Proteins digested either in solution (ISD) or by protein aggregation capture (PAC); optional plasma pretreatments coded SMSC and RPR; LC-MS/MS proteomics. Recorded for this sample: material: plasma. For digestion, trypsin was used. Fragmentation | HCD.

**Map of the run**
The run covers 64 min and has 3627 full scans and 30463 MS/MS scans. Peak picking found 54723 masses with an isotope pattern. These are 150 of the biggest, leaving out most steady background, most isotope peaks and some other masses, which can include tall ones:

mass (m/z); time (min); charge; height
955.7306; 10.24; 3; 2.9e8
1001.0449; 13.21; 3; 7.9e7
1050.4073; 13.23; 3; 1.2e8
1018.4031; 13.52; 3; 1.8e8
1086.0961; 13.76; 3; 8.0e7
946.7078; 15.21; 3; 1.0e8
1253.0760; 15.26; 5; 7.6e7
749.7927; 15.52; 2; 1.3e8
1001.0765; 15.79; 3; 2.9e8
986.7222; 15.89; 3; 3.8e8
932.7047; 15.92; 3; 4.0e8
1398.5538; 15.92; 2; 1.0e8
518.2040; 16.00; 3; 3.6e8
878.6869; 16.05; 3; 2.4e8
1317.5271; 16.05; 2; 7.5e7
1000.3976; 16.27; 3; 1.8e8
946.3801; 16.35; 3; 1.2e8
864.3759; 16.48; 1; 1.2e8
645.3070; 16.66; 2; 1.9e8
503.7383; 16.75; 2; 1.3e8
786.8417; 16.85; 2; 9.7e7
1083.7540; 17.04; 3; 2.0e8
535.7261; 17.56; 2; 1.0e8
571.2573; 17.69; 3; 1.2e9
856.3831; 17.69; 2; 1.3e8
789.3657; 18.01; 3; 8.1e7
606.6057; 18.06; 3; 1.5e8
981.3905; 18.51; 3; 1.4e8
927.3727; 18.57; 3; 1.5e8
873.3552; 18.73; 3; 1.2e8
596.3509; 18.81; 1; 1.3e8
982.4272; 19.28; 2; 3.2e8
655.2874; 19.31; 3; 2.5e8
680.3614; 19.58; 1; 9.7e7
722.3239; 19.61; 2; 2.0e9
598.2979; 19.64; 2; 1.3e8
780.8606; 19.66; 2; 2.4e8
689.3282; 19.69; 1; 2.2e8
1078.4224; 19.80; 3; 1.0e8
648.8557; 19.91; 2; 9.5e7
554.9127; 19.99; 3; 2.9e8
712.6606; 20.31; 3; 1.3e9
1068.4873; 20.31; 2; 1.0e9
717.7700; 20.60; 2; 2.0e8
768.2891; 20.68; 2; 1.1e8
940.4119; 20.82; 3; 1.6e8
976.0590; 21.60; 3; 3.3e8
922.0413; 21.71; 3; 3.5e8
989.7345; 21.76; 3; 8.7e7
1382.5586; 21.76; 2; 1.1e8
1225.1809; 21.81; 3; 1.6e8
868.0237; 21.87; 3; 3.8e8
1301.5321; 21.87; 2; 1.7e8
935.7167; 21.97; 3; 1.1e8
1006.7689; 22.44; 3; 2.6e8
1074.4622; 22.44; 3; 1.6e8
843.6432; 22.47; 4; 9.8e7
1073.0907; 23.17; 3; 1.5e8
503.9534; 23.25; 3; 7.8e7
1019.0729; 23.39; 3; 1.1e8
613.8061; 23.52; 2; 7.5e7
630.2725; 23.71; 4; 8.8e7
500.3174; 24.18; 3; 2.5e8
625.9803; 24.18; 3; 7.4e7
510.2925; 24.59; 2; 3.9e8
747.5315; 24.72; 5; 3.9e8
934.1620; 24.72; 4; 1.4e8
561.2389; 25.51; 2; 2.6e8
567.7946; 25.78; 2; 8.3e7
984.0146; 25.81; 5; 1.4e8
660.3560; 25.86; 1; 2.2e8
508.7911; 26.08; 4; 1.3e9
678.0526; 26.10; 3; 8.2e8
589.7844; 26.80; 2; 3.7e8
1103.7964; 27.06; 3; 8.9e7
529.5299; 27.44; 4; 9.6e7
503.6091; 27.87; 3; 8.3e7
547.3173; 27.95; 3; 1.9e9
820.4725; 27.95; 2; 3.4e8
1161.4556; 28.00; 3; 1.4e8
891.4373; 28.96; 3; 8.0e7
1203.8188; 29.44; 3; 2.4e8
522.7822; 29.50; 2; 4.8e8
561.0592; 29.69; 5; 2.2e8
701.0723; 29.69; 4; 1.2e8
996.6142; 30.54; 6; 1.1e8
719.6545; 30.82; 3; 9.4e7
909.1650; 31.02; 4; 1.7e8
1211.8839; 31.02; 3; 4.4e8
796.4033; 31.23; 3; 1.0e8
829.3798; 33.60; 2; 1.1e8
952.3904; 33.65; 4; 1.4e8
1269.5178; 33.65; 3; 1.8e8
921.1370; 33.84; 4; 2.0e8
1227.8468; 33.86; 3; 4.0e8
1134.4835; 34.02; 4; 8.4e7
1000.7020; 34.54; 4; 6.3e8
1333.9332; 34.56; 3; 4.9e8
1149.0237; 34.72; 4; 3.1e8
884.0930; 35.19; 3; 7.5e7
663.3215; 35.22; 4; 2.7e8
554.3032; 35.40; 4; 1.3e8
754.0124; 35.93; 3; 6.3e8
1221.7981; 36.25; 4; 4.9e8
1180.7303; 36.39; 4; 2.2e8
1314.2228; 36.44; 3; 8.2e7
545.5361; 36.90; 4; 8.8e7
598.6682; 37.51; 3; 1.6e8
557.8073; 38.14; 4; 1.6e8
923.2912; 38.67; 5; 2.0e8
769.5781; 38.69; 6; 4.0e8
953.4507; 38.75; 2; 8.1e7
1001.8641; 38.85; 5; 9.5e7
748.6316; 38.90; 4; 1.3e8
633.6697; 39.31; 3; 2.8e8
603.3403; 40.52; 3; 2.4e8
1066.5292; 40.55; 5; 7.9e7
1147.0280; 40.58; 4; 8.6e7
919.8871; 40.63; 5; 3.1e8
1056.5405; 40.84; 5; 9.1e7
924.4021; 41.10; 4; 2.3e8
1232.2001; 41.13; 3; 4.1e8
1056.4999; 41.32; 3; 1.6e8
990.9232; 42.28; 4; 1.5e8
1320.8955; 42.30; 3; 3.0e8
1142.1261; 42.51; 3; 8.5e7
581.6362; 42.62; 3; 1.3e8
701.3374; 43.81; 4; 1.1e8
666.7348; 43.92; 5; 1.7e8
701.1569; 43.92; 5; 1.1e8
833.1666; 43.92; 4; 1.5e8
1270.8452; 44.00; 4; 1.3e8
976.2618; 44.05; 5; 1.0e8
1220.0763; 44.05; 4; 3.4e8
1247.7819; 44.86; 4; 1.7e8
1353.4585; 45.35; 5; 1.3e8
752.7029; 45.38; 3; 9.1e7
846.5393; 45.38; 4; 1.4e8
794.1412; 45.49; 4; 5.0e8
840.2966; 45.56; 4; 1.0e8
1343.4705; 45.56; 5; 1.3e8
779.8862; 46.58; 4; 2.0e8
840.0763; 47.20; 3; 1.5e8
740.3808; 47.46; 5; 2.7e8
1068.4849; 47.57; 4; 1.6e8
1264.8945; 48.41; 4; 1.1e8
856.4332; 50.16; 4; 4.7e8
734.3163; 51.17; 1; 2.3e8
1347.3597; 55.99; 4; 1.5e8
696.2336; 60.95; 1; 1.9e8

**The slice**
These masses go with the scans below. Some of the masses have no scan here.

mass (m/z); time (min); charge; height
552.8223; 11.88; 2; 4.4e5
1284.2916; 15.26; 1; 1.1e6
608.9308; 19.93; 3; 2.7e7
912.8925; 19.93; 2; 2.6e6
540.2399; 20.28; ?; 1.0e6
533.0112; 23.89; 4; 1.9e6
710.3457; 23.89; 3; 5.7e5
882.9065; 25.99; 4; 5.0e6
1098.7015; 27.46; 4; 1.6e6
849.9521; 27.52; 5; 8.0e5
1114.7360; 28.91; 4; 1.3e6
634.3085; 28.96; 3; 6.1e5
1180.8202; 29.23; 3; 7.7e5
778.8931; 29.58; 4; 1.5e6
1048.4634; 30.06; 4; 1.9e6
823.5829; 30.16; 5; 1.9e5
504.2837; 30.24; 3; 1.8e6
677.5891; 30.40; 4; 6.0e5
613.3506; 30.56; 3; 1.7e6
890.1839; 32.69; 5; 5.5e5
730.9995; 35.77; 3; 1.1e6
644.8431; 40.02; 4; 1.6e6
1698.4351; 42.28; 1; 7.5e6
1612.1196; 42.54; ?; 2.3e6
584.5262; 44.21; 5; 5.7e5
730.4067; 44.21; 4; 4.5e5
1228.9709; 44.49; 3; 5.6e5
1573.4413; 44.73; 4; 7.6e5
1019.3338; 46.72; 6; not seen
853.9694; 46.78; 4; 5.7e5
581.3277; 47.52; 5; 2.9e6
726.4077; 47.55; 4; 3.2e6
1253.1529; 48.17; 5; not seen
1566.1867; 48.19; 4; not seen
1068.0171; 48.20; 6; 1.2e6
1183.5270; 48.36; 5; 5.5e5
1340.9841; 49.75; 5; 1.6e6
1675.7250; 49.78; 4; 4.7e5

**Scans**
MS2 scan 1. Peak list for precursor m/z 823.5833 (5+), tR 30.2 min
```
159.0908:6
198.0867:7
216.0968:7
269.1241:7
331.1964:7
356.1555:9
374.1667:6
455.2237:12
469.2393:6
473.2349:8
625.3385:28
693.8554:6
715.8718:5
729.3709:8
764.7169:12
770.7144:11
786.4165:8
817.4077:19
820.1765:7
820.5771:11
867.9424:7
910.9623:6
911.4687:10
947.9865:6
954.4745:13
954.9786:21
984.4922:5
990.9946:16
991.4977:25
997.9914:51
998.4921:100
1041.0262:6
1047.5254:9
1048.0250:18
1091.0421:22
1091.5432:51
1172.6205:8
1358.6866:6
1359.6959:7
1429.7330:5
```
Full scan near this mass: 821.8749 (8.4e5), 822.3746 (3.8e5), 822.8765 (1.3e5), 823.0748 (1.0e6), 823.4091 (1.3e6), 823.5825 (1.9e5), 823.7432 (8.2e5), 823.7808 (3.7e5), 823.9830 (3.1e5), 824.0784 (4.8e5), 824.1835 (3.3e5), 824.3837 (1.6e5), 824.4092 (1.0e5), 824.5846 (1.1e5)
Candidate sequences: {"VNYKDRSPC[Carbamidomethyl]YGYQWVSEEHEEAHHTAYLVFSPSK": "possible"}
Assignments: 159.0908: W immonium, 331.1964: y3, 625.3385: y11^2+, 693.8554: y12^2+, 729.3709: y13^2+, 820.1765: parent-17^5+

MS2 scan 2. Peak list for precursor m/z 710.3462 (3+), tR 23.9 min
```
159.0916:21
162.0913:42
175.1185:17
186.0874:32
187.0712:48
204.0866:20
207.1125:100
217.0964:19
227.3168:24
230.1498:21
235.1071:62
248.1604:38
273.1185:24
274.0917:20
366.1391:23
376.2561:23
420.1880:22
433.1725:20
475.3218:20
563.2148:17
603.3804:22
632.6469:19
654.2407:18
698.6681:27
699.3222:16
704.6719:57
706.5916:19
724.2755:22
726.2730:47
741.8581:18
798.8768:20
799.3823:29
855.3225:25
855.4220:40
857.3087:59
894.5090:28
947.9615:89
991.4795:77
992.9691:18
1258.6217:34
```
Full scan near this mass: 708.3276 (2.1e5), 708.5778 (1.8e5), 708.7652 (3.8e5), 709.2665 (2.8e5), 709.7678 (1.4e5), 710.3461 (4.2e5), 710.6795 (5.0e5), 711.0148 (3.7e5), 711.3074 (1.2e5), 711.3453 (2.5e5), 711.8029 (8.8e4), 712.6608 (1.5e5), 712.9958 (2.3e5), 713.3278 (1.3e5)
Candidate sequences: {"FSGQLNSHGC[Carbamidomethyl]FYQQVKTK": "confident"}
Assignments: 186.0874: internal-GQ, 207.1125: a2, 217.0964: b2-18, 230.1498: y2-18, 235.1071: b2, 248.1604: y2, 273.1185: internal-SGQ, 376.2561: y3, 420.1880: b4, 475.3218: y4, 603.3804: y5, 704.6719: parent-17^3+, 741.8581: y12^2+, 798.8768: y13^2+, 799.3823: y13^2+ M+1, 855.4220: y14^2+, 894.5090: y7, 947.9615: y16^2+, 991.4795: y17^2+, 1258.6217: y10

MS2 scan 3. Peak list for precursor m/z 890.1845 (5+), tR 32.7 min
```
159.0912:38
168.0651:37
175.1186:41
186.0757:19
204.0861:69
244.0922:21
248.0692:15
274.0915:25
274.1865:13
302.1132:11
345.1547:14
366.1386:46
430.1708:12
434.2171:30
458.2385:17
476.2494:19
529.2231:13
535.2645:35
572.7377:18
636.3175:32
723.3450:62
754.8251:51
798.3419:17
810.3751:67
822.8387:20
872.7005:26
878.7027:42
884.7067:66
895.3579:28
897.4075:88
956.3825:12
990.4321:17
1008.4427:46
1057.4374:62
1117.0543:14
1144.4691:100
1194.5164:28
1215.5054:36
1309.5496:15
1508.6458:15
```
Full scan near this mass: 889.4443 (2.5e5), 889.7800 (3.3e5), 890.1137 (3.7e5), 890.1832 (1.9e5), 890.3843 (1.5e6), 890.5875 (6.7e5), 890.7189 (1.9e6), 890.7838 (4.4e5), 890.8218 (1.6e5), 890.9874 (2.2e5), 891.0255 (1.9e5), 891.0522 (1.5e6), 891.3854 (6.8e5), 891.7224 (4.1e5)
Candidate sequences: {"FGGTIC[Carbamidomethyl]SGDIWDQASC[Carbamidomethyl]SSSTTC[Carbamidomethyl]VRQAQC[Carbamidomethyl]GQDFQC[Carbamidomethyl]KETGR isolated at M+1": "possible"}
Assignments: 159.0912: W immonium, 175.1186: y1, 345.1547: b4-18, 430.1708: internal-WDQ, 458.2385: b5-18, 476.2494: b5, 798.3419: y13-18^2+, 895.3579: b9, 990.4321: b10-18, 1008.4427: b10, 1194.5164: b11, 1309.5496: b12, 1508.6458: b14

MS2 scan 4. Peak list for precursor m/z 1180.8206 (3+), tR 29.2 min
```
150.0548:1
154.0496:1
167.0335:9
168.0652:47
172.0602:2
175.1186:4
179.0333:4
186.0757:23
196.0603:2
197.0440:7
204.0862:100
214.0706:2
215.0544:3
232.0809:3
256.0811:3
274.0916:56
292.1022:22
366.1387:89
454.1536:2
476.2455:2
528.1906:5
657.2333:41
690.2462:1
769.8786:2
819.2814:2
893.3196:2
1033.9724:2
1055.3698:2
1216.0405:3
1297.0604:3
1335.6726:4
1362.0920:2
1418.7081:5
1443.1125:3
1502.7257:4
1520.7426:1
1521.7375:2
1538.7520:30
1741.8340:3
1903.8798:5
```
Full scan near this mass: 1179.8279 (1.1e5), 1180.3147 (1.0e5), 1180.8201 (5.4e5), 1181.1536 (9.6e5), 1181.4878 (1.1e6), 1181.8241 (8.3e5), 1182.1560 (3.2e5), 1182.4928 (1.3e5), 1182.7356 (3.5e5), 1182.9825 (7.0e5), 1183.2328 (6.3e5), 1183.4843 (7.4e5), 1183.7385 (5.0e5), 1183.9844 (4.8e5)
Candidate sequences: none found

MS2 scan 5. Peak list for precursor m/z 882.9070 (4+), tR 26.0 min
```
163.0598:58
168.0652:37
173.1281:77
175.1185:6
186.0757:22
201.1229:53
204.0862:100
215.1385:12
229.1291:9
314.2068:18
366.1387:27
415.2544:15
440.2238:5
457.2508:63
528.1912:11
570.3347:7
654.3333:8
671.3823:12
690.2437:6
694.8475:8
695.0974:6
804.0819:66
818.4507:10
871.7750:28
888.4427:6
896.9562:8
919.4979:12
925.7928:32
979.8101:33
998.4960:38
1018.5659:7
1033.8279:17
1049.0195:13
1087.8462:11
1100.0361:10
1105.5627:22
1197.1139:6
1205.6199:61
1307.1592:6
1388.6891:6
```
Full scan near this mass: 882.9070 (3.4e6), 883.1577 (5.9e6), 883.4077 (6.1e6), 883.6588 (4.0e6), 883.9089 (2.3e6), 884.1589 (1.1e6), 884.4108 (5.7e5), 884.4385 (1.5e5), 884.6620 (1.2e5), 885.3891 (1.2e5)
Candidate sequences: unidentified

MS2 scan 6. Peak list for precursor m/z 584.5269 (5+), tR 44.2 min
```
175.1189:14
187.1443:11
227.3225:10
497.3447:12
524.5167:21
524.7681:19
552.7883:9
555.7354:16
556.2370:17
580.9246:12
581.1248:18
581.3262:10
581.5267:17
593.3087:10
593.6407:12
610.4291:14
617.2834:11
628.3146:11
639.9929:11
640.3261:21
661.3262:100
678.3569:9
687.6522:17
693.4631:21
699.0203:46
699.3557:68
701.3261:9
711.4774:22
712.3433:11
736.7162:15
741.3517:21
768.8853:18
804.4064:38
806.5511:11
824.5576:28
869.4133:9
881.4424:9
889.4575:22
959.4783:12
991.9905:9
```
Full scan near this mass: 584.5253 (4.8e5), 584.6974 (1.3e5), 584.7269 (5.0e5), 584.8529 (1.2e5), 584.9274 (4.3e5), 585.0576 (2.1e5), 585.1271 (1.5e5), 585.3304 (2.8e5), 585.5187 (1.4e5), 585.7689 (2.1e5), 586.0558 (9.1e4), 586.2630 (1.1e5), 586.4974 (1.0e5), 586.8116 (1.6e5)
Candidate sequences: {"AKLIALTLLGM[Oxidation]GLALFRNHQSSYQTR": "probable"}
Assignments: 175.1189: y1, 497.3447: b5, 580.9246: parent-18^5+, 581.1248: parent-17^5+, 581.3262: parent-17^5+ M+1, 581.5267: parent-17^5+ M+2, 593.3087: y15^3+, 593.6407: y15^3+ M+1, 610.4291: b6, 661.3262: y17^3+, 693.4631: b7-18, 699.0203: y18^3+, 699.3557: y18^3+ M+1, 711.4774: b7, 712.3433: y11^2+, 736.7162: y19^3+, 741.3517: y6, 768.8853: y12^2+, 804.4064: y13^2+, 806.5511: b8-18, 824.5576: b8, 869.4133: y7, 889.4575: y15^2+

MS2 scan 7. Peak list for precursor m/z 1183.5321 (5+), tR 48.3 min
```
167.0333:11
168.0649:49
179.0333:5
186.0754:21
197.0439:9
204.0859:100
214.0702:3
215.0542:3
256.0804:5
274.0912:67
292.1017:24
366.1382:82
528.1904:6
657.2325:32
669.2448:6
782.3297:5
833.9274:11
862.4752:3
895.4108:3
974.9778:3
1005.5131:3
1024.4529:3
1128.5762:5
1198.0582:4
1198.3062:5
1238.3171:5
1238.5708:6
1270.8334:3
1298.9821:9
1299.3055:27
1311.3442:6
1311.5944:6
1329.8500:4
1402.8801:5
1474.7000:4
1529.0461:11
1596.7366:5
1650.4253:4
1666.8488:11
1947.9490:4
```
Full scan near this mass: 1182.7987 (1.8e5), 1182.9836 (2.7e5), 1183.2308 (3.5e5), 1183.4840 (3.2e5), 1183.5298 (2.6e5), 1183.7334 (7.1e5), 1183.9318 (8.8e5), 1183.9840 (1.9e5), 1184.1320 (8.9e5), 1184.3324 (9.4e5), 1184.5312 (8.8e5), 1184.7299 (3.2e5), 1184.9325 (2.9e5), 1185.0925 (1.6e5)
Candidate sequences: {"ADTHDEILEGLNFNLTEIPEAQIHEGFQELLR plus an N-glycan near 2222 Da; its composition is open": "probable"}
Assignments: 168.0649: oxonium HexNAc-2H2O, 186.0754: oxonium HexNAc-H2O, 204.0859: oxonium HexNAc, 274.0912: oxonium NeuAc-H2O, 292.1017: oxonium NeuAc, 366.1382: oxonium HexHexNAc, 528.1904: oxonium Hex2HexNAc, 657.2325: oxonium HexHexNAcNeuAc, 669.2448: b6, 782.3297: b7, 833.9274: y14^2+, 862.4752: y7, 895.4108: b8, 1005.5131: y17^2+, 1024.4529: b9, 1128.5762: y9, 1474.7000: Y4^3+, 1666.8488: y14, 1947.9490: Y1^2+

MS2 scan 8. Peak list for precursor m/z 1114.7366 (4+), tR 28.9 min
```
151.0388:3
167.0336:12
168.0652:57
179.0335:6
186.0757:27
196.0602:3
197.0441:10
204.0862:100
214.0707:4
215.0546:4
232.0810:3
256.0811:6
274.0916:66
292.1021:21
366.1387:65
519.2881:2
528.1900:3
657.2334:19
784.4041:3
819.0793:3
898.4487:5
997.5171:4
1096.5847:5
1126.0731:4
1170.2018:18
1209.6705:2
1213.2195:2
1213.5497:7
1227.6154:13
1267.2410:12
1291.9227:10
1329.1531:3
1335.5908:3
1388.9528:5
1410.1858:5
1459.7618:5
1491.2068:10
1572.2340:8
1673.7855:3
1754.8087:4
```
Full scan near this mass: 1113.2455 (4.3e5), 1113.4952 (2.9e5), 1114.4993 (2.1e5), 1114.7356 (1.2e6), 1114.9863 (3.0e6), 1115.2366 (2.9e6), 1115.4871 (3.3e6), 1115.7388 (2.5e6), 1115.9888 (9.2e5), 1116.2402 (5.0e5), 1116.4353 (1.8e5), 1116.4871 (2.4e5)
Candidate sequences: {"KEGYSN[Glycan:HexNAc4Hex5NeuAc2]ISYIVVNHQGISSR": "probable"}
Assignments: 168.0652: oxonium HexNAc-2H2O, 186.0757: oxonium HexNAc-H2O, 204.0862: oxonium HexNAc, 274.0916: oxonium NeuAc-H2O, 292.1021: oxonium NeuAc, 366.1387: oxonium HexHexNAc, 519.2881: y5, 528.1900: oxonium Hex2HexNAc, 657.2334: oxonium HexHexNAcNeuAc, 784.4041: y7, 898.4487: y8, 997.5171: y9, 1096.5847: y10, 1126.0731: Y0^2+, 1209.6705: y11, 1227.6154: Y1^2+, 1329.1531: Y2^2+, 1410.1858: Y3^2+, 1459.7618: y13, 1491.2068: Y4^2+, 1572.2340: Y5^2+

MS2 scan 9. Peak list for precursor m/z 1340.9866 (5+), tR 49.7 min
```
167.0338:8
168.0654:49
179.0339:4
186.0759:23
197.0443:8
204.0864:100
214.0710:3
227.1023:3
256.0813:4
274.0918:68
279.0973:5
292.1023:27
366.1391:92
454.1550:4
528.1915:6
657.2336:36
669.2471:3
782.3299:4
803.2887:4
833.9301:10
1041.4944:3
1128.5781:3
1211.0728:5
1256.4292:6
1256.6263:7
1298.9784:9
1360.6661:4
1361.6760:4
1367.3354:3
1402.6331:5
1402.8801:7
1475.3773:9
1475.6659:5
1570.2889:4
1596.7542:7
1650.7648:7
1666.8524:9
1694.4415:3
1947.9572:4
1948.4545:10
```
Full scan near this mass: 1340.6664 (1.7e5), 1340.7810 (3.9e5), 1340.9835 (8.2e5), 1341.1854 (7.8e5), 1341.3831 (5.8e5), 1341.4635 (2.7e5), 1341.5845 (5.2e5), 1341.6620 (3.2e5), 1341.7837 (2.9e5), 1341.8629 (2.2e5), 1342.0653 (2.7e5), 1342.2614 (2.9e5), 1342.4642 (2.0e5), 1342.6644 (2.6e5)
Candidate sequences: no confident match

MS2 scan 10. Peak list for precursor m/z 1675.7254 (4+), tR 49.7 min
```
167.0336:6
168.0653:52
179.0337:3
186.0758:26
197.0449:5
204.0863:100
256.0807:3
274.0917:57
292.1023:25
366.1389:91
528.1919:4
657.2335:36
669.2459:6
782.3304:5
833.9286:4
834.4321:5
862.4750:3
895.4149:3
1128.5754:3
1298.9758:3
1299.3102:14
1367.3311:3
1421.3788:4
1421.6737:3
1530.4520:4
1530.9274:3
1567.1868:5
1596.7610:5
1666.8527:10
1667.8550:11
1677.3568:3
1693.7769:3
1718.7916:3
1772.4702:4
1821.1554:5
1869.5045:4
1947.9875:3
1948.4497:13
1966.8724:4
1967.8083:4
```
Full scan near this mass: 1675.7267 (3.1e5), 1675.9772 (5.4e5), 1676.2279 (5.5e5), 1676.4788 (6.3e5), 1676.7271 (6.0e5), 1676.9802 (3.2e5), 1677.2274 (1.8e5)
Candidate sequences: no confident match

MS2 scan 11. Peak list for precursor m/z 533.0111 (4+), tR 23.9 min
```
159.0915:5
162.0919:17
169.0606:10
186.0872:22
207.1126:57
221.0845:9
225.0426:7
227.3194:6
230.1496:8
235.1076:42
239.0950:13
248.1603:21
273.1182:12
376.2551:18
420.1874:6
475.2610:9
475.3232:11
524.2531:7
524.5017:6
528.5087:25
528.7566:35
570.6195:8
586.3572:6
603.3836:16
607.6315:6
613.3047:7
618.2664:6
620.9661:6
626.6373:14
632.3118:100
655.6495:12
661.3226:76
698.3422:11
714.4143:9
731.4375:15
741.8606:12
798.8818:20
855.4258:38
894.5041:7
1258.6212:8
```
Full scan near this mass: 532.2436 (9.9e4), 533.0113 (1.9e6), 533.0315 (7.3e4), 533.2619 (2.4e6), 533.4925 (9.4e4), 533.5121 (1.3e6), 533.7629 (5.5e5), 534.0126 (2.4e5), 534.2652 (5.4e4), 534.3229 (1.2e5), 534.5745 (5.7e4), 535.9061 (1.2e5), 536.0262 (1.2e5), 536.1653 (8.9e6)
Same neutral mass as scan 2, at another charge and at about the same time. Shared peaks include that scan's y3, y4, y5, y7, y10, y12^2+, y13^2+ and y14^2+.
Candidate sequences: {"FSGQLNSHGC[Carbamidomethyl]FYQQVKTK": "confident"}
Assignments: 186.0872: internal-GQ, 207.1126: a2, 230.1496: y2-18, 235.1076: b2, 248.1603: y2, 273.1182: internal-SGQ, 376.2551: y3, 420.1874: b4, 475.3232: y4, 528.5087: parent-18^4+, 528.7566: parent-17^4+, 570.6195: y14^3+, 586.3572: y5-17, 603.3836: y5, 613.3047: y15^3+, 618.2664: b11^2+, 632.3118: y16^3+, 661.3226: y17^3+, 698.3422: y11^2+, 714.4143: y6-17, 731.4375: y6, 741.8606: y12^2+, 798.8818: y13^2+, 855.4258: y14^2+, 894.5041: y7, 1258.6212: y10

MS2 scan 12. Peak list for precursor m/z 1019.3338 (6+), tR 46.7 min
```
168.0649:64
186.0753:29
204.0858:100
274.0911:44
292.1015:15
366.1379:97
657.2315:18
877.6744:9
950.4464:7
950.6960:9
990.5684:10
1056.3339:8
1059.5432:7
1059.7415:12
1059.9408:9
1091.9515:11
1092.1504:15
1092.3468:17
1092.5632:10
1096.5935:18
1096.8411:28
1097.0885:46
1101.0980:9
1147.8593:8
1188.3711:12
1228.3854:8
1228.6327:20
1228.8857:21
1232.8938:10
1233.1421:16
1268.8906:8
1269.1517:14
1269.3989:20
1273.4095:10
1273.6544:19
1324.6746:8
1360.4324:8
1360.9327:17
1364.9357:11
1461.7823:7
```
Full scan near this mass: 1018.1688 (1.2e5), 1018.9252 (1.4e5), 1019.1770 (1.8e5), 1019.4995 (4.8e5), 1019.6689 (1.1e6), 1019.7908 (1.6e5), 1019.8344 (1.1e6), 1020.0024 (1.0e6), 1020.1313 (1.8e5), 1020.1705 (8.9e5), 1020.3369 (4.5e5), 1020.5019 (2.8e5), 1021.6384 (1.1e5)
Candidate sequences: no peptide assigned

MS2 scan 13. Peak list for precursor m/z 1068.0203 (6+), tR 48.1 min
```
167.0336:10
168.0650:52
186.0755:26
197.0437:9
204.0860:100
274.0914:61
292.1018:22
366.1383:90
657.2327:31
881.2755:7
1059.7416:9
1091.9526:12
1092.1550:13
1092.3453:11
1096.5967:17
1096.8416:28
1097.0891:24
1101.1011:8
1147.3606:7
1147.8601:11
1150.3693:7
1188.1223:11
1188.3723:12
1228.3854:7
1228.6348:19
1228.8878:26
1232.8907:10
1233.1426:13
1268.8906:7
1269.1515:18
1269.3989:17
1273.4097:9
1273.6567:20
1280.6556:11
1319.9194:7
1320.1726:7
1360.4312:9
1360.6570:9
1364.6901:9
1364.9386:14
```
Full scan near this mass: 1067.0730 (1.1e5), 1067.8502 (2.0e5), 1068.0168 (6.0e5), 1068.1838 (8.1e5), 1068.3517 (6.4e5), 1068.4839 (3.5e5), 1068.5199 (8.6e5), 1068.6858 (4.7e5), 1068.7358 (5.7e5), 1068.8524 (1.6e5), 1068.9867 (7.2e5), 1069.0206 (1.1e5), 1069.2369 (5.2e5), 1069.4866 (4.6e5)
Candidate sequences: none found

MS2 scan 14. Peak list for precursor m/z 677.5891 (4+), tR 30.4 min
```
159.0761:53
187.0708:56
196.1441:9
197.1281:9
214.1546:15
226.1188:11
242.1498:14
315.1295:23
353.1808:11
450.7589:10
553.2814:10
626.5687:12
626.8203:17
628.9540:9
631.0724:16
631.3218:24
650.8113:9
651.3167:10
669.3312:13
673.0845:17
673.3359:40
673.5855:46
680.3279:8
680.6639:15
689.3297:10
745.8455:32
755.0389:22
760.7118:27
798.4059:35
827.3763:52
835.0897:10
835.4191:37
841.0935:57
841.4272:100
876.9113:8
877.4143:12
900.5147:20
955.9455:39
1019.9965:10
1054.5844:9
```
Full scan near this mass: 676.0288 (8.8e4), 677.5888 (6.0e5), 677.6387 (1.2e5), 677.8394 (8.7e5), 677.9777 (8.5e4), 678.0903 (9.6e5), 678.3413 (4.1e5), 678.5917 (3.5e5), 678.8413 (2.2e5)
Candidate sequences: {"GEQIQLKGTVYNYRTSGMQFC[Carbamidomethyl]VK": "probable"}
Assignments: 159.0761: a2, 187.0708: b2, 214.1546: internal-QI-28, 242.1498: internal-QI, 315.1295: b3, 553.2814: y4, 631.0724: y21^4+, 631.3218: y21^4+ M+1, 673.0845: parent-18^4+, 673.3359: parent-17^4+, 673.5855: parent-17^4+ M+1, 680.3279: y17^3+, 680.6639: y17^3+ M+1, 745.8455: y12^2+, 760.7118: y19^3+, 798.4059: y20^3+, 827.3763: y13^2+, 841.0935: y21^3+, 841.4272: y21^3+ M+1, 876.9113: y14^2+, 877.4143: y14^2+ M+1, 955.9455: y16^2+, 1019.9965: y17^2+, 1054.5844: b10

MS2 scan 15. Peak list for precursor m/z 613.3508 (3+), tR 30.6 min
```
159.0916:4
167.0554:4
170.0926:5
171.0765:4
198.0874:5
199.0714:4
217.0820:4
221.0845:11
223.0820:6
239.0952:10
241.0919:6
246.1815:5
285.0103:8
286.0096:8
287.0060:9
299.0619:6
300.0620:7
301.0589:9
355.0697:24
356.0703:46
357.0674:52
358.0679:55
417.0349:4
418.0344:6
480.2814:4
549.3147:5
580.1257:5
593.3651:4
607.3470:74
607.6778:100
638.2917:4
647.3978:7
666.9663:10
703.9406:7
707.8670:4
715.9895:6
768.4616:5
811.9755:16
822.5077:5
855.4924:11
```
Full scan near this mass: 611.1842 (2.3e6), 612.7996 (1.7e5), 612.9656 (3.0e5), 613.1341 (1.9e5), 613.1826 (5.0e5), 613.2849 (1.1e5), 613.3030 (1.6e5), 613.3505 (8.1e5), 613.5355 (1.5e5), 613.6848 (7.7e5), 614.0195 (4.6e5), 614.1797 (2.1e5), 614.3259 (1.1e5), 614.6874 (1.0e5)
Candidate sequences: {"QSSEITRTITKLSFVK": "confident"}
Assignments: 198.0874: b2-18, 199.0714: b2-17, 217.0820: internal-SE, 246.1815: y2, 480.2814: y4, 593.3651: y5, 607.3470: parent-18^3+, 607.6778: parent-17^3+, 647.3978: y11^2+, 703.9406: y12^2+, 768.4616: y13^2+, 811.9755: y14^2+, 822.5077: y7, 855.4924: y15^2+

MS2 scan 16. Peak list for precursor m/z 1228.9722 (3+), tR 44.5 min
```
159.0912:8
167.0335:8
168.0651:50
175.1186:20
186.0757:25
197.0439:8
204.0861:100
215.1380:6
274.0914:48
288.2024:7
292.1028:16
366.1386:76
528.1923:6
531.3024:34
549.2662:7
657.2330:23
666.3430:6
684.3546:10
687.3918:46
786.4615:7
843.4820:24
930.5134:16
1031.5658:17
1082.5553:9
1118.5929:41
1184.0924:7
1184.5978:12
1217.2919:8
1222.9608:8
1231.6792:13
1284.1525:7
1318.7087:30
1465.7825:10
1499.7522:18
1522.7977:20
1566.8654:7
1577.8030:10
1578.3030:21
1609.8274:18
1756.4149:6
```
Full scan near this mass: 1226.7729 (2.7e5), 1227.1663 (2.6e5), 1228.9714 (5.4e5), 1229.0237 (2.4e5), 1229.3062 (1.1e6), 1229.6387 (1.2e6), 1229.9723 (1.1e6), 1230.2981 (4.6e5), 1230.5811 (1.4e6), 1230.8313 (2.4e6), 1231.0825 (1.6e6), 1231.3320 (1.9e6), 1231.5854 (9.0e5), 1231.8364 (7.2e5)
Candidate sequences: {"ESGPTLVKPTQTLTLTC[Carbamidomethyl]TFSGFSLSTSGVGVGWIR": "probable"}
Assignments: 159.0912: W immonium, 175.1186: y1, 215.1380: internal-TL, 288.2024: y2, 531.3024: y4, 666.3430: b7-18, 684.3546: b7, 687.3918: y6, 786.4615: y7, 843.4820: y8, 930.5134: y9, 1031.5658: y10, 1118.5929: y11, 1184.0924: b22^2+, 1184.5978: b22^2+ M+1, 1222.9608: parent-18^3+, 1231.6792: y12, 1284.1525: b24^2+, 1318.7087: y13, 1465.7825: y14, 1499.7522: b29^2+, 1522.7977: y15, 1566.8654: b15, 1577.8030: b31^2+, 1578.3030: b31^2+ M+1, 1609.8274: y16

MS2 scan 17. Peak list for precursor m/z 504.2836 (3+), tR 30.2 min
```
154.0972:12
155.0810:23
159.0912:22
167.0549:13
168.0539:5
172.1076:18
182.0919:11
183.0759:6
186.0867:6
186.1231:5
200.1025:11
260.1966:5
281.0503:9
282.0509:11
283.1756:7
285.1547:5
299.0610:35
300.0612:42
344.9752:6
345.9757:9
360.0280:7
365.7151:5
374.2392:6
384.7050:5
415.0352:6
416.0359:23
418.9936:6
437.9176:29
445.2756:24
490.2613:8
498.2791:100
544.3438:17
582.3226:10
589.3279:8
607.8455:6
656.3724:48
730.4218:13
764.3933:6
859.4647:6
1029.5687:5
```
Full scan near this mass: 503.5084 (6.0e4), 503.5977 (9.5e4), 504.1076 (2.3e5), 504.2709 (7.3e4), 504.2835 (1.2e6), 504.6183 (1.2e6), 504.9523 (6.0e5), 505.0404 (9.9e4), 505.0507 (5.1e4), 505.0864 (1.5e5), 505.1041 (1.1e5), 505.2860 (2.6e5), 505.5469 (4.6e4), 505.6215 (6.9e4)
Candidate sequences: {"QAPGKGLEWVANIK": "confident"}
Assignments: 155.0810: internal-PG, 159.0912: W immonium, 172.1076: a2, 182.0919: b2-18, 183.0759: b2-17, 186.0867: internal-AN, 186.1231: internal-GK, 200.1025: b2, 260.1966: y2, 283.1756: internal-PGK, 285.1547: internal-VAN, 365.7151: y6^2+, 374.2392: y3, 437.9176: y12^3+, 445.2756: y4, 498.2791: parent-18^3+, 544.3438: y5, 582.3226: internal-PGKGLE, 607.8455: y11^2+, 656.3724: y12^2+, 730.4218: y6, 764.3933: b8-17, 859.4647: y7, 1029.5687: y9

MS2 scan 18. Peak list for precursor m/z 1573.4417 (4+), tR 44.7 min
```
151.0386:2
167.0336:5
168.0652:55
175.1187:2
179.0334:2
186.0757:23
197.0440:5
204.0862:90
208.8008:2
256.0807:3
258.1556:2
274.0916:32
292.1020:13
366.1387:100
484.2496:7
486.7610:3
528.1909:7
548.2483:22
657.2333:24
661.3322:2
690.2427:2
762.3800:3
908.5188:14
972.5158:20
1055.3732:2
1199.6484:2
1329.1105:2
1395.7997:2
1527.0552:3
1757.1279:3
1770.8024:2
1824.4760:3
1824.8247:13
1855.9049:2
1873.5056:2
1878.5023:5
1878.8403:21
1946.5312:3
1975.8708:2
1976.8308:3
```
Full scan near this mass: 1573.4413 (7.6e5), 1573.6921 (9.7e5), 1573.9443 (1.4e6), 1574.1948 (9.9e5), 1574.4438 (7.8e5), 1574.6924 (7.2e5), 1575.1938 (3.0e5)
Candidate sequences: no peptide assigned

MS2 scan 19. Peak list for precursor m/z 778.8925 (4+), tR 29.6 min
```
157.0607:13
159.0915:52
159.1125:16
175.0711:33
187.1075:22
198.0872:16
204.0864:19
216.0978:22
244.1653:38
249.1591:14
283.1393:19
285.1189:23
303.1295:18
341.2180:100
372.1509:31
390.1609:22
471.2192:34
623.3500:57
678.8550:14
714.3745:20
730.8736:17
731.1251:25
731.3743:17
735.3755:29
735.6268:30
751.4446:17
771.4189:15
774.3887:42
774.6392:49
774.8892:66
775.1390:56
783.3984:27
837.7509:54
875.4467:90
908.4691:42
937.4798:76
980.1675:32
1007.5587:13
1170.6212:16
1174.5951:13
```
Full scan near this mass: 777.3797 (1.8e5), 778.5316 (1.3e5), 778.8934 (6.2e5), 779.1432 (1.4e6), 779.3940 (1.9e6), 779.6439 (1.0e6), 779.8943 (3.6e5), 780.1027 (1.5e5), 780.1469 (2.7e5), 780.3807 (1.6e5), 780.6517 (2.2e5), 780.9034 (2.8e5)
Candidate sequences: {"SSQSVLYSSNNKNYLAWYQQKPGQPPK": "confident"}
Assignments: 157.0607: b2-18, 159.0915: W immonium, 159.1125: internal-SV-28, 175.0711: b2, 187.1075: internal-SV, 198.0872: internal-SQ-18, 216.0978: internal-SQ, 244.1653: y2, 283.1393: internal-PGQ, 285.1189: b3-18, 303.1295: b3, 341.2180: y3, 372.1509: b4-18, 390.1609: b4, 471.2192: b5-18, 623.3500: y6, 678.8550: y11^2+, 714.3745: y12^2+, 735.3755: y25^4+, 735.6268: y25^4+ M+1, 751.4446: y7, 774.3887: parent-18^4+, 774.6392: parent-17^4+, 774.8892: parent-17^4+ M+1, 775.1390: parent-17^4+ M+2, 783.3984: y20^3+, 837.7509: y21^3+, 875.4467: y22^3+, 908.4691: y23^3+, 937.4798: y24^3+, 980.1675: y25^3+, 1007.5587: y9, 1170.6212: y10, 1174.5951: y20^2+

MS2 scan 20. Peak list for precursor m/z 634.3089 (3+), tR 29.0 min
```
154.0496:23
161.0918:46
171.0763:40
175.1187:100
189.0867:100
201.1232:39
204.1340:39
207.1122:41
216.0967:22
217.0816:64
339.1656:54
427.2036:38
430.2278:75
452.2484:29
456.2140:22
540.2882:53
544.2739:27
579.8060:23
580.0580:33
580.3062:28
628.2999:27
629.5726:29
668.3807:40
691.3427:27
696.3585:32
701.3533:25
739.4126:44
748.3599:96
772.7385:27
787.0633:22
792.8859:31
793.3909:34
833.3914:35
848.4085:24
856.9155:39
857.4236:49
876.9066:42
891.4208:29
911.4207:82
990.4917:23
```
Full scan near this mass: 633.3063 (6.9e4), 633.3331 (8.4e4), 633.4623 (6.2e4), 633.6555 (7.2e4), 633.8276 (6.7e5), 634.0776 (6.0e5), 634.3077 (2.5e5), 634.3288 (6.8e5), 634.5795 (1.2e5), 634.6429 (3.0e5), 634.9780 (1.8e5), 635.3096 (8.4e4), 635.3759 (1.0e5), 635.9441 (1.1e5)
Candidate sequences: {"TSQCTLKEVYGFNPEGK": "confident"}
Assignments: 161.0918: a2, 171.0763: b2-18, 189.0867: b2, 204.1340: y2, 216.0967: internal-SQ, 430.2278: y4, 456.2140: y8^2+, 544.2739: y5, 628.2999: parent-18^3+, 691.3427: y6, 748.3599: y7, 792.8859: y14^2+, 793.3909: y14^2+ M+1, 848.4085: y15-17^2+, 856.9155: y15^2+, 857.4236: y15^2+ M+1, 891.4208: b8, 911.4207: y8, 990.4917: b9

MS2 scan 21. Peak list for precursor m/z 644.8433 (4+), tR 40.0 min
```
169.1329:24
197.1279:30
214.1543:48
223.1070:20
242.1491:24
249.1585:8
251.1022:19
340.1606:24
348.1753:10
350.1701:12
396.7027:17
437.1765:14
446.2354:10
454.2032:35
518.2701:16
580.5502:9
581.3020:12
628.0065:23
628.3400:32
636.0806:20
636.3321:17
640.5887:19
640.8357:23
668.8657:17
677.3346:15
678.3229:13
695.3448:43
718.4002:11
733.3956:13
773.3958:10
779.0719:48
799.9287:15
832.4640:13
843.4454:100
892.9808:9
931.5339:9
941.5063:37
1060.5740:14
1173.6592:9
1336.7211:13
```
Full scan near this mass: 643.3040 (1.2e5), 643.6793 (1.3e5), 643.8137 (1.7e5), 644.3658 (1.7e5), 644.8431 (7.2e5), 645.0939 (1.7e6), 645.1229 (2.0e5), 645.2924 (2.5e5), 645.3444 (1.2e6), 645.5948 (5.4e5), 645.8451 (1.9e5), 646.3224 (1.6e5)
Candidate sequences: {"QLPGGQNPVSYVYLEVVSKHFSK": "confident"}
Assignments: 169.1329: internal-PV-28, 197.1279: internal-PV, 214.1543: a2, 223.1070: internal-SY-28, 242.1491: b2, 251.1022: internal-SY, 340.1606: internal-QNP, 350.1701: internal-VSY, 454.2032: internal-PGGQN, 518.2701: y4, 581.3020: b6, 628.0065: y16^3+, 628.3400: y16^3+ M+1, 640.5887: parent-17^4+, 640.8357: parent-17^4+ M+1, 668.8657: y11^2+, 677.3346: b7-18, 678.3229: b7-17, 695.3448: b7, 718.4002: y12^2+, 733.3956: y6, 779.0719: y21^3+, 799.9287: y13^2+, 832.4640: y7, 843.4454: y14^2+, 892.9808: y15^2+, 931.5339: y8, 941.5063: y16^2+, 1060.5740: y9, 1173.6592: y10, 1336.7211: y11

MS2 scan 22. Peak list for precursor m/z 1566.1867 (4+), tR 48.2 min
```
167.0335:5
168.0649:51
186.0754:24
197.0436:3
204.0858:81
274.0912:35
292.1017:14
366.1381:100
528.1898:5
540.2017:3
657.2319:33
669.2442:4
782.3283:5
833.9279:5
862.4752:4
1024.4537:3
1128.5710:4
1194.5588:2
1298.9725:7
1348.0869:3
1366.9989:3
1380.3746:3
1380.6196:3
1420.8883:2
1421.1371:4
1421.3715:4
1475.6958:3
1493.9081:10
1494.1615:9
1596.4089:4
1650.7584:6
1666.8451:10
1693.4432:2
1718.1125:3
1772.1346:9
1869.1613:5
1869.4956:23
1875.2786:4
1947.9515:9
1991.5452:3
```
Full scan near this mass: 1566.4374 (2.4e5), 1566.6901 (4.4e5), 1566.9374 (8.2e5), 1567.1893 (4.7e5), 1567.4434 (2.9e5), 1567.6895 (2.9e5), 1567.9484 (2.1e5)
Candidate sequences: no confident match

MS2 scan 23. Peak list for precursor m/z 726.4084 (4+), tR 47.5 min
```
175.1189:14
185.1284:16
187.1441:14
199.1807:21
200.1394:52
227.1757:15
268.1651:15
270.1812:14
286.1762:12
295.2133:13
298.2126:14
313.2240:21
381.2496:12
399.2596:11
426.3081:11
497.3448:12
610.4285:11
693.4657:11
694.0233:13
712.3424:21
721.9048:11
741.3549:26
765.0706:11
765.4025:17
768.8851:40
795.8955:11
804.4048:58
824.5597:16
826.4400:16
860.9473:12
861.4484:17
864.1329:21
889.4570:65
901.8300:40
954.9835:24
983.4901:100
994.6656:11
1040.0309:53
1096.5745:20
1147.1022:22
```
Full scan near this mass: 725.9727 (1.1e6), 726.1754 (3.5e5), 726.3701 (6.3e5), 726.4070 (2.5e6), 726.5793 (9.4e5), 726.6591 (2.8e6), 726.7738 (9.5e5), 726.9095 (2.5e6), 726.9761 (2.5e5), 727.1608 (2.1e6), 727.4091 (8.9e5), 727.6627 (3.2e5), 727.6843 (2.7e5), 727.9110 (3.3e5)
Compared with scan 6, this peptide measures about 15.99 Da lighter. The peaks in common include that scan's b6, b8, y1, y6, y11^2+, y12^2+, y13^2+ and y15^2+.
Candidate sequences: {"AKLIALTLLGMGLALFRNHQSSYQTR": "confident"}
Assignments: 175.1189: y1, 185.1284: internal-IA, 199.1807: internal-LI-28, 200.1394: b2, 227.1757: internal-LI, 268.1651: internal-ALT-18, 286.1762: internal-ALT, 295.2133: b3-18, 298.2126: internal-LIA, 313.2240: b3, 399.2596: internal-IALT, 426.3081: b4, 497.3448: b5, 610.4285: b6, 693.4657: b7-18, 712.3424: y11^2+, 721.9048: parent-18^4+, 741.3549: y6, 765.0706: y20^3+, 765.4025: y20^3+ M+1, 768.8851: y12^2+, 795.8955: y13-17^2+, 804.4048: y13^2+, 824.5597: b8, 826.4400: y22^3+, 860.9473: y14^2+, 861.4484: y14^2+ M+1, 864.1329: y23^3+, 889.4570: y15^2+, 901.8300: y24^3+, 954.9835: y16^2+, 983.4901: y17^2+, 994.6656: b10, 1040.0309: y18^2+, 1096.5745: y19^2+, 1147.1022: y20^2+

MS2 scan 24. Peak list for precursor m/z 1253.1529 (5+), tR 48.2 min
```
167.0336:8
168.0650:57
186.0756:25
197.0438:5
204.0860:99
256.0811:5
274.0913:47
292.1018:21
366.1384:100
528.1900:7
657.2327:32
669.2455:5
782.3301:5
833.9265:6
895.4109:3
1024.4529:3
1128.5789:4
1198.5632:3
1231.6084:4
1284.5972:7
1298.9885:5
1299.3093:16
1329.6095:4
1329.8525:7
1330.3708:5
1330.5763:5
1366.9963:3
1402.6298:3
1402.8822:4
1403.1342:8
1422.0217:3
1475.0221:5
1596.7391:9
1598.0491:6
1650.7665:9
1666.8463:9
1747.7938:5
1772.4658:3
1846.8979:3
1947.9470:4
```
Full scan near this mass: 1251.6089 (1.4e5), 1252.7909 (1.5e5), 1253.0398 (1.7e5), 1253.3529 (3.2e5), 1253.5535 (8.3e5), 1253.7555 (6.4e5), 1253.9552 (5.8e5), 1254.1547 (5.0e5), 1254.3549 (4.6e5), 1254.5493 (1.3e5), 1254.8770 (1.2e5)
Candidate sequences: unidentified

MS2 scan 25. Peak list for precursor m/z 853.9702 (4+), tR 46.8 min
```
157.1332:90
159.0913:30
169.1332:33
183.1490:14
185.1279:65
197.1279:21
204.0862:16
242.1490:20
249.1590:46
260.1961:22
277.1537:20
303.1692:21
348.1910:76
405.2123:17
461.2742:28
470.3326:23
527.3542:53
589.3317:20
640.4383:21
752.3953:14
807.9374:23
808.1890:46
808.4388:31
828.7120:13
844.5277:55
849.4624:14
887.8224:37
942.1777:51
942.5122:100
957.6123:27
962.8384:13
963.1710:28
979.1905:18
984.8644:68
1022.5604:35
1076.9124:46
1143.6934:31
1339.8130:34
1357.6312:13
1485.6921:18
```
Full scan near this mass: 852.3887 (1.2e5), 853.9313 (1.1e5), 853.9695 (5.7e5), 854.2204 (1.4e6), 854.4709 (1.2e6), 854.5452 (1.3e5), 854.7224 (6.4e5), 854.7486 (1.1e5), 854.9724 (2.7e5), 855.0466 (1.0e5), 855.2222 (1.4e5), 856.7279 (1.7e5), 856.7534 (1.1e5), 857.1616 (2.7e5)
Candidate sequences: {"ALYLQYTDETFRTTIEKPVWLGFLGPIIK": "probable"}
Assignments: 157.1332: a2, 159.0913: W immonium, 169.1332: internal-PV-28, 185.1279: b2, 197.1279: internal-PV, 242.1490: internal-LQ, 249.1590: internal-LY-28, 260.1961: y2, 277.1537: internal-LY, 348.1910: b3, 405.2123: internal-YLQ, 461.2742: b4, 470.3326: y4, 527.3542: y5, 589.3317: b5, 640.4383: y6, 752.3953: b6, 807.9374: y27^4+, 808.1890: y27^4+ M+1, 808.4388: y27^4+ M+2, 844.5277: y8, 849.4624: parent-18^4+, 887.8224: y23^3+, 942.1777: y24^3+, 942.5122: y24^3+ M+1, 957.6123: y9, 962.8384: b24^3+, 963.1710: b24^3+ M+1, 984.8644: y25^3+, 1022.5604: y26^3+, 1076.9124: y27^3+, 1143.6934: y10, 1339.8130: y12

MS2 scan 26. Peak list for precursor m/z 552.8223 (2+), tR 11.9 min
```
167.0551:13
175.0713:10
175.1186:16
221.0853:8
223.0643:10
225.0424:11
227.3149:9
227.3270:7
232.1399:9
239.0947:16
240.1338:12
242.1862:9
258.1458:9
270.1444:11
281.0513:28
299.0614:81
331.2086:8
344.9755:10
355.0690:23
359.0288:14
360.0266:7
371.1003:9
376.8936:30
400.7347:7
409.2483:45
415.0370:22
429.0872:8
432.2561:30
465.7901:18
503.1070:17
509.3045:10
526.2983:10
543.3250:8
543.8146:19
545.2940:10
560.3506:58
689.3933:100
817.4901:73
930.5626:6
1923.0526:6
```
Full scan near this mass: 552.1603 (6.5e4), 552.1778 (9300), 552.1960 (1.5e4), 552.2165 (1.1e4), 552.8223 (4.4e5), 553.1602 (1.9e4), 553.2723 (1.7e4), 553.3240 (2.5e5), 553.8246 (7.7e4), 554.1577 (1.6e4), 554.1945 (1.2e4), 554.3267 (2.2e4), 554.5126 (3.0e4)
Candidate sequences: {"SSIKEKTVGR": "confident"}
Assignments: 175.0713: b2, 175.1186: y1, 232.1399: y2, 240.1338: internal-KE-18, 242.1862: internal-IK, 258.1458: internal-KE, 270.1444: b3-18, 331.2086: y3, 400.7347: y7-17^2+, 409.2483: y7^2+, 432.2561: y4, 465.7901: y8^2+, 509.3045: y9^2+, 543.3250: y5-17, 543.8146: parent-18^2+, 545.2940: b5, 560.3506: y5, 689.3933: y6, 817.4901: y7

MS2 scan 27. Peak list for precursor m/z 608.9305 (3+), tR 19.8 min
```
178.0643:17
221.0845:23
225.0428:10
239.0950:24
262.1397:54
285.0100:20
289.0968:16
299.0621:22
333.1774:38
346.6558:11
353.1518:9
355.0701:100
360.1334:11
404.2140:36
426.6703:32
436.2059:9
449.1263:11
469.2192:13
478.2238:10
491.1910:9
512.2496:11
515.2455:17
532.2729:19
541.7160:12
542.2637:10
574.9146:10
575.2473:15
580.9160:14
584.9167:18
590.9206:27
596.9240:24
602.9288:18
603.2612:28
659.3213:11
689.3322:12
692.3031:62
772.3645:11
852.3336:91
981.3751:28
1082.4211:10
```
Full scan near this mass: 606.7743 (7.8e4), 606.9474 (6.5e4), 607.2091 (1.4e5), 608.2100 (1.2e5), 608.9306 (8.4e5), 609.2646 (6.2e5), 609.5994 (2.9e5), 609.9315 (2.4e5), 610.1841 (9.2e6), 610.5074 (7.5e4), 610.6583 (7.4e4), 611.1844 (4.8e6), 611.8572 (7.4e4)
Candidate sequences: {"YK[Hex]AAFTEC[Carbamidomethyl]C[Carbamidomethyl]QAADK": "probable"}
Assignments: 262.1397: y2, 289.0968: internal-C[Carbamidomethyl]Q, 333.1774: y3, 346.6558: y6^2+, 360.1334: internal-C[Carbamidomethyl]QA, 404.2140: y4, 426.6703: y7^2+, 436.2059: b2-18, 449.1263: internal-C[Carbamidomethyl]C[Carbamidomethyl]Q, 478.2238: b7-18^2+, 491.1910: y8^2+, 515.2455: y5-17, 532.2729: y5, 541.7160: y9^2+, 602.9288: parent-18^3+, 603.2612: parent-17^3+, 692.3031: y6, 852.3336: y7, 981.3751: y8, 1082.4211: y9

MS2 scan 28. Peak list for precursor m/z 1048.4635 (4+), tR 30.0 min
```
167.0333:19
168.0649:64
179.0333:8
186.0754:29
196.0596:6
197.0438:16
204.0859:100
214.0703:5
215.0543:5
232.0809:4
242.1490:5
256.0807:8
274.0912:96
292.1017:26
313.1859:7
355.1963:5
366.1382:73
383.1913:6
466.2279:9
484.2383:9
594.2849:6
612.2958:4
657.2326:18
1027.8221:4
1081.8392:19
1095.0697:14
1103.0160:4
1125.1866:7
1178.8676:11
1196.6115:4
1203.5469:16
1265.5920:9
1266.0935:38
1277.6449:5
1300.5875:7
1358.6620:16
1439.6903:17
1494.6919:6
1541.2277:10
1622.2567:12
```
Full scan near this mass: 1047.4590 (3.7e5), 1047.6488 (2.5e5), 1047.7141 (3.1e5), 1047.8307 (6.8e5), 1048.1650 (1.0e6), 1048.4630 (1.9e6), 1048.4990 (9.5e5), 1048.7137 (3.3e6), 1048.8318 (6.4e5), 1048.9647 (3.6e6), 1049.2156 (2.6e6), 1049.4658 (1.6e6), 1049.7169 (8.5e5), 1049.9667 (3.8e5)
Candidate sequences: unassigned

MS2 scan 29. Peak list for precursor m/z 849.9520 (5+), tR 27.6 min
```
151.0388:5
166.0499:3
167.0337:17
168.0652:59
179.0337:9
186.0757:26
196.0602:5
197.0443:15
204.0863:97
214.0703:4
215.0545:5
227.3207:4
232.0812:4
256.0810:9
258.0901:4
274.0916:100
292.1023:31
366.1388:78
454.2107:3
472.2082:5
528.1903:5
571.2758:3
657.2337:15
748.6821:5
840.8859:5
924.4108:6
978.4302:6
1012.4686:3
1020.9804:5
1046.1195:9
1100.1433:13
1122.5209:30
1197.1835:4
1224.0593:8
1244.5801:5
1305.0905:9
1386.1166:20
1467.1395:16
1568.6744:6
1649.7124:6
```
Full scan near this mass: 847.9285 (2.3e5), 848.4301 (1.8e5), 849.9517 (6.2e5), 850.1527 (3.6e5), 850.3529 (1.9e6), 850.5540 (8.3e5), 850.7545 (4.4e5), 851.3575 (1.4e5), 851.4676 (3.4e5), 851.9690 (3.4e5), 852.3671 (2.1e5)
Candidate sequences: no peptide assigned

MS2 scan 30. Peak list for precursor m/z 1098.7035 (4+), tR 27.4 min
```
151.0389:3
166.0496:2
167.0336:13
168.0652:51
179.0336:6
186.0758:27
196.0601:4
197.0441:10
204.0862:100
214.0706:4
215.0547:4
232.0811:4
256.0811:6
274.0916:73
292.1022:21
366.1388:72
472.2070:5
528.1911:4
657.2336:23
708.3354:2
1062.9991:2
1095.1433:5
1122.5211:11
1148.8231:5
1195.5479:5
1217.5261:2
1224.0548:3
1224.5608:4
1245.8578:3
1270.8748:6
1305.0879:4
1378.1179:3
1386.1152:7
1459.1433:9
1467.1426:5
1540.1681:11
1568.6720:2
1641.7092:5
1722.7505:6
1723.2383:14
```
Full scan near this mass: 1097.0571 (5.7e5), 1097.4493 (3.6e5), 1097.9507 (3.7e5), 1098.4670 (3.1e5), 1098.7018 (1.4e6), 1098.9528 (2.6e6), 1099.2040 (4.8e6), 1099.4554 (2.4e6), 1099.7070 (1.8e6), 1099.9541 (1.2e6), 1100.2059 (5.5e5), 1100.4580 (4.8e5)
Candidate sequences: none found

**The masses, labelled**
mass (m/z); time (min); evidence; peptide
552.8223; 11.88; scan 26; SSIKEKTVGR
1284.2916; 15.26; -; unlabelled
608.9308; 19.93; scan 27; YK[Hex]AAFTEC[Carbamidomethyl]C[Carbamidomethyl]QAADK
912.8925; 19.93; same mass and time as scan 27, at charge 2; YK[Hex]AAFTEC[Carbamidomethyl]C[Carbamidomethyl]QAADK
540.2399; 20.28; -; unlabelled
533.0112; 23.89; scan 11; FSGQLNSHGC[Carbamidomethyl]FYQQVKTK
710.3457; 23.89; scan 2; FSGQLNSHGC[Carbamidomethyl]FYQQVKTK
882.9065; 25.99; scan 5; unlabelled
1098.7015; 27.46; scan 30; unlabelled
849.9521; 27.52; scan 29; unlabelled
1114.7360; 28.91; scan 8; KEGYSN[Glycan:HexNAc4Hex5NeuAc2]ISYIVVNHQGISSR
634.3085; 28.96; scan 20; TSQCTLKEVYGFNPEGK
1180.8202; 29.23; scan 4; unlabelled
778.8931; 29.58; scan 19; SSQSVLYSSNNKNYLAWYQQKPGQPPK
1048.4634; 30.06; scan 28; unlabelled
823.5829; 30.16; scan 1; VNYKDRSPC[Carbamidomethyl]YGYQWVSEEHEEAHHTAYLVFSPSK (uncertain)
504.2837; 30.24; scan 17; QAPGKGLEWVANIK
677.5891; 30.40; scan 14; GEQIQLKGTVYNYRTSGMQFC[Carbamidomethyl]VK
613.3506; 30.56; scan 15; QSSEITRTITKLSFVK
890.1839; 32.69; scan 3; FGGTIC[Carbamidomethyl]SGDIWDQASC[Carbamidomethyl]SSSTTC[Carbamidomethyl]VRQAQC[Carbamidomethyl]GQDFQC[Carbamidomethyl]KETGR isolated at M+1 (uncertain)
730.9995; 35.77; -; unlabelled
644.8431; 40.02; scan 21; QLPGGQNPVSYVYLEVVSKHFSK
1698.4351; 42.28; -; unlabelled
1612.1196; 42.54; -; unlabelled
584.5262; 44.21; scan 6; AKLIALTLLGM[Oxidation]GLALFRNHQSSYQTR
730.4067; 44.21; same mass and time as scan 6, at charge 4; AKLIALTLLGM[Oxidation]GLALFRNHQSSYQTR
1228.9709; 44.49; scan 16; ESGPTLVKPTQTLTLTC[Carbamidomethyl]TFSGFSLSTSGVGVGWIR
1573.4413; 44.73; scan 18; unlabelled
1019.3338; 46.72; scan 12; unlabelled
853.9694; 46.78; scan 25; ALYLQYTDETFRTTIEKPVWLGFLGPIIK
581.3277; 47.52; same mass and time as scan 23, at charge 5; AKLIALTLLGMGLALFRNHQSSYQTR
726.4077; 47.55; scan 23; AKLIALTLLGMGLALFRNHQSSYQTR
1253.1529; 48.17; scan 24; unlabelled
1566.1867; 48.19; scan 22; unlabelled
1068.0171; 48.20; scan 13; unlabelled
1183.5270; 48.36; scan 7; ADTHDEILEGLNFNLTEIPEAQIHEGFQELLR carrying about 2222 Da of N-glycan of unsettled composition
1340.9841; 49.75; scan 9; unlabelled
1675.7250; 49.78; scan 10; unlabelled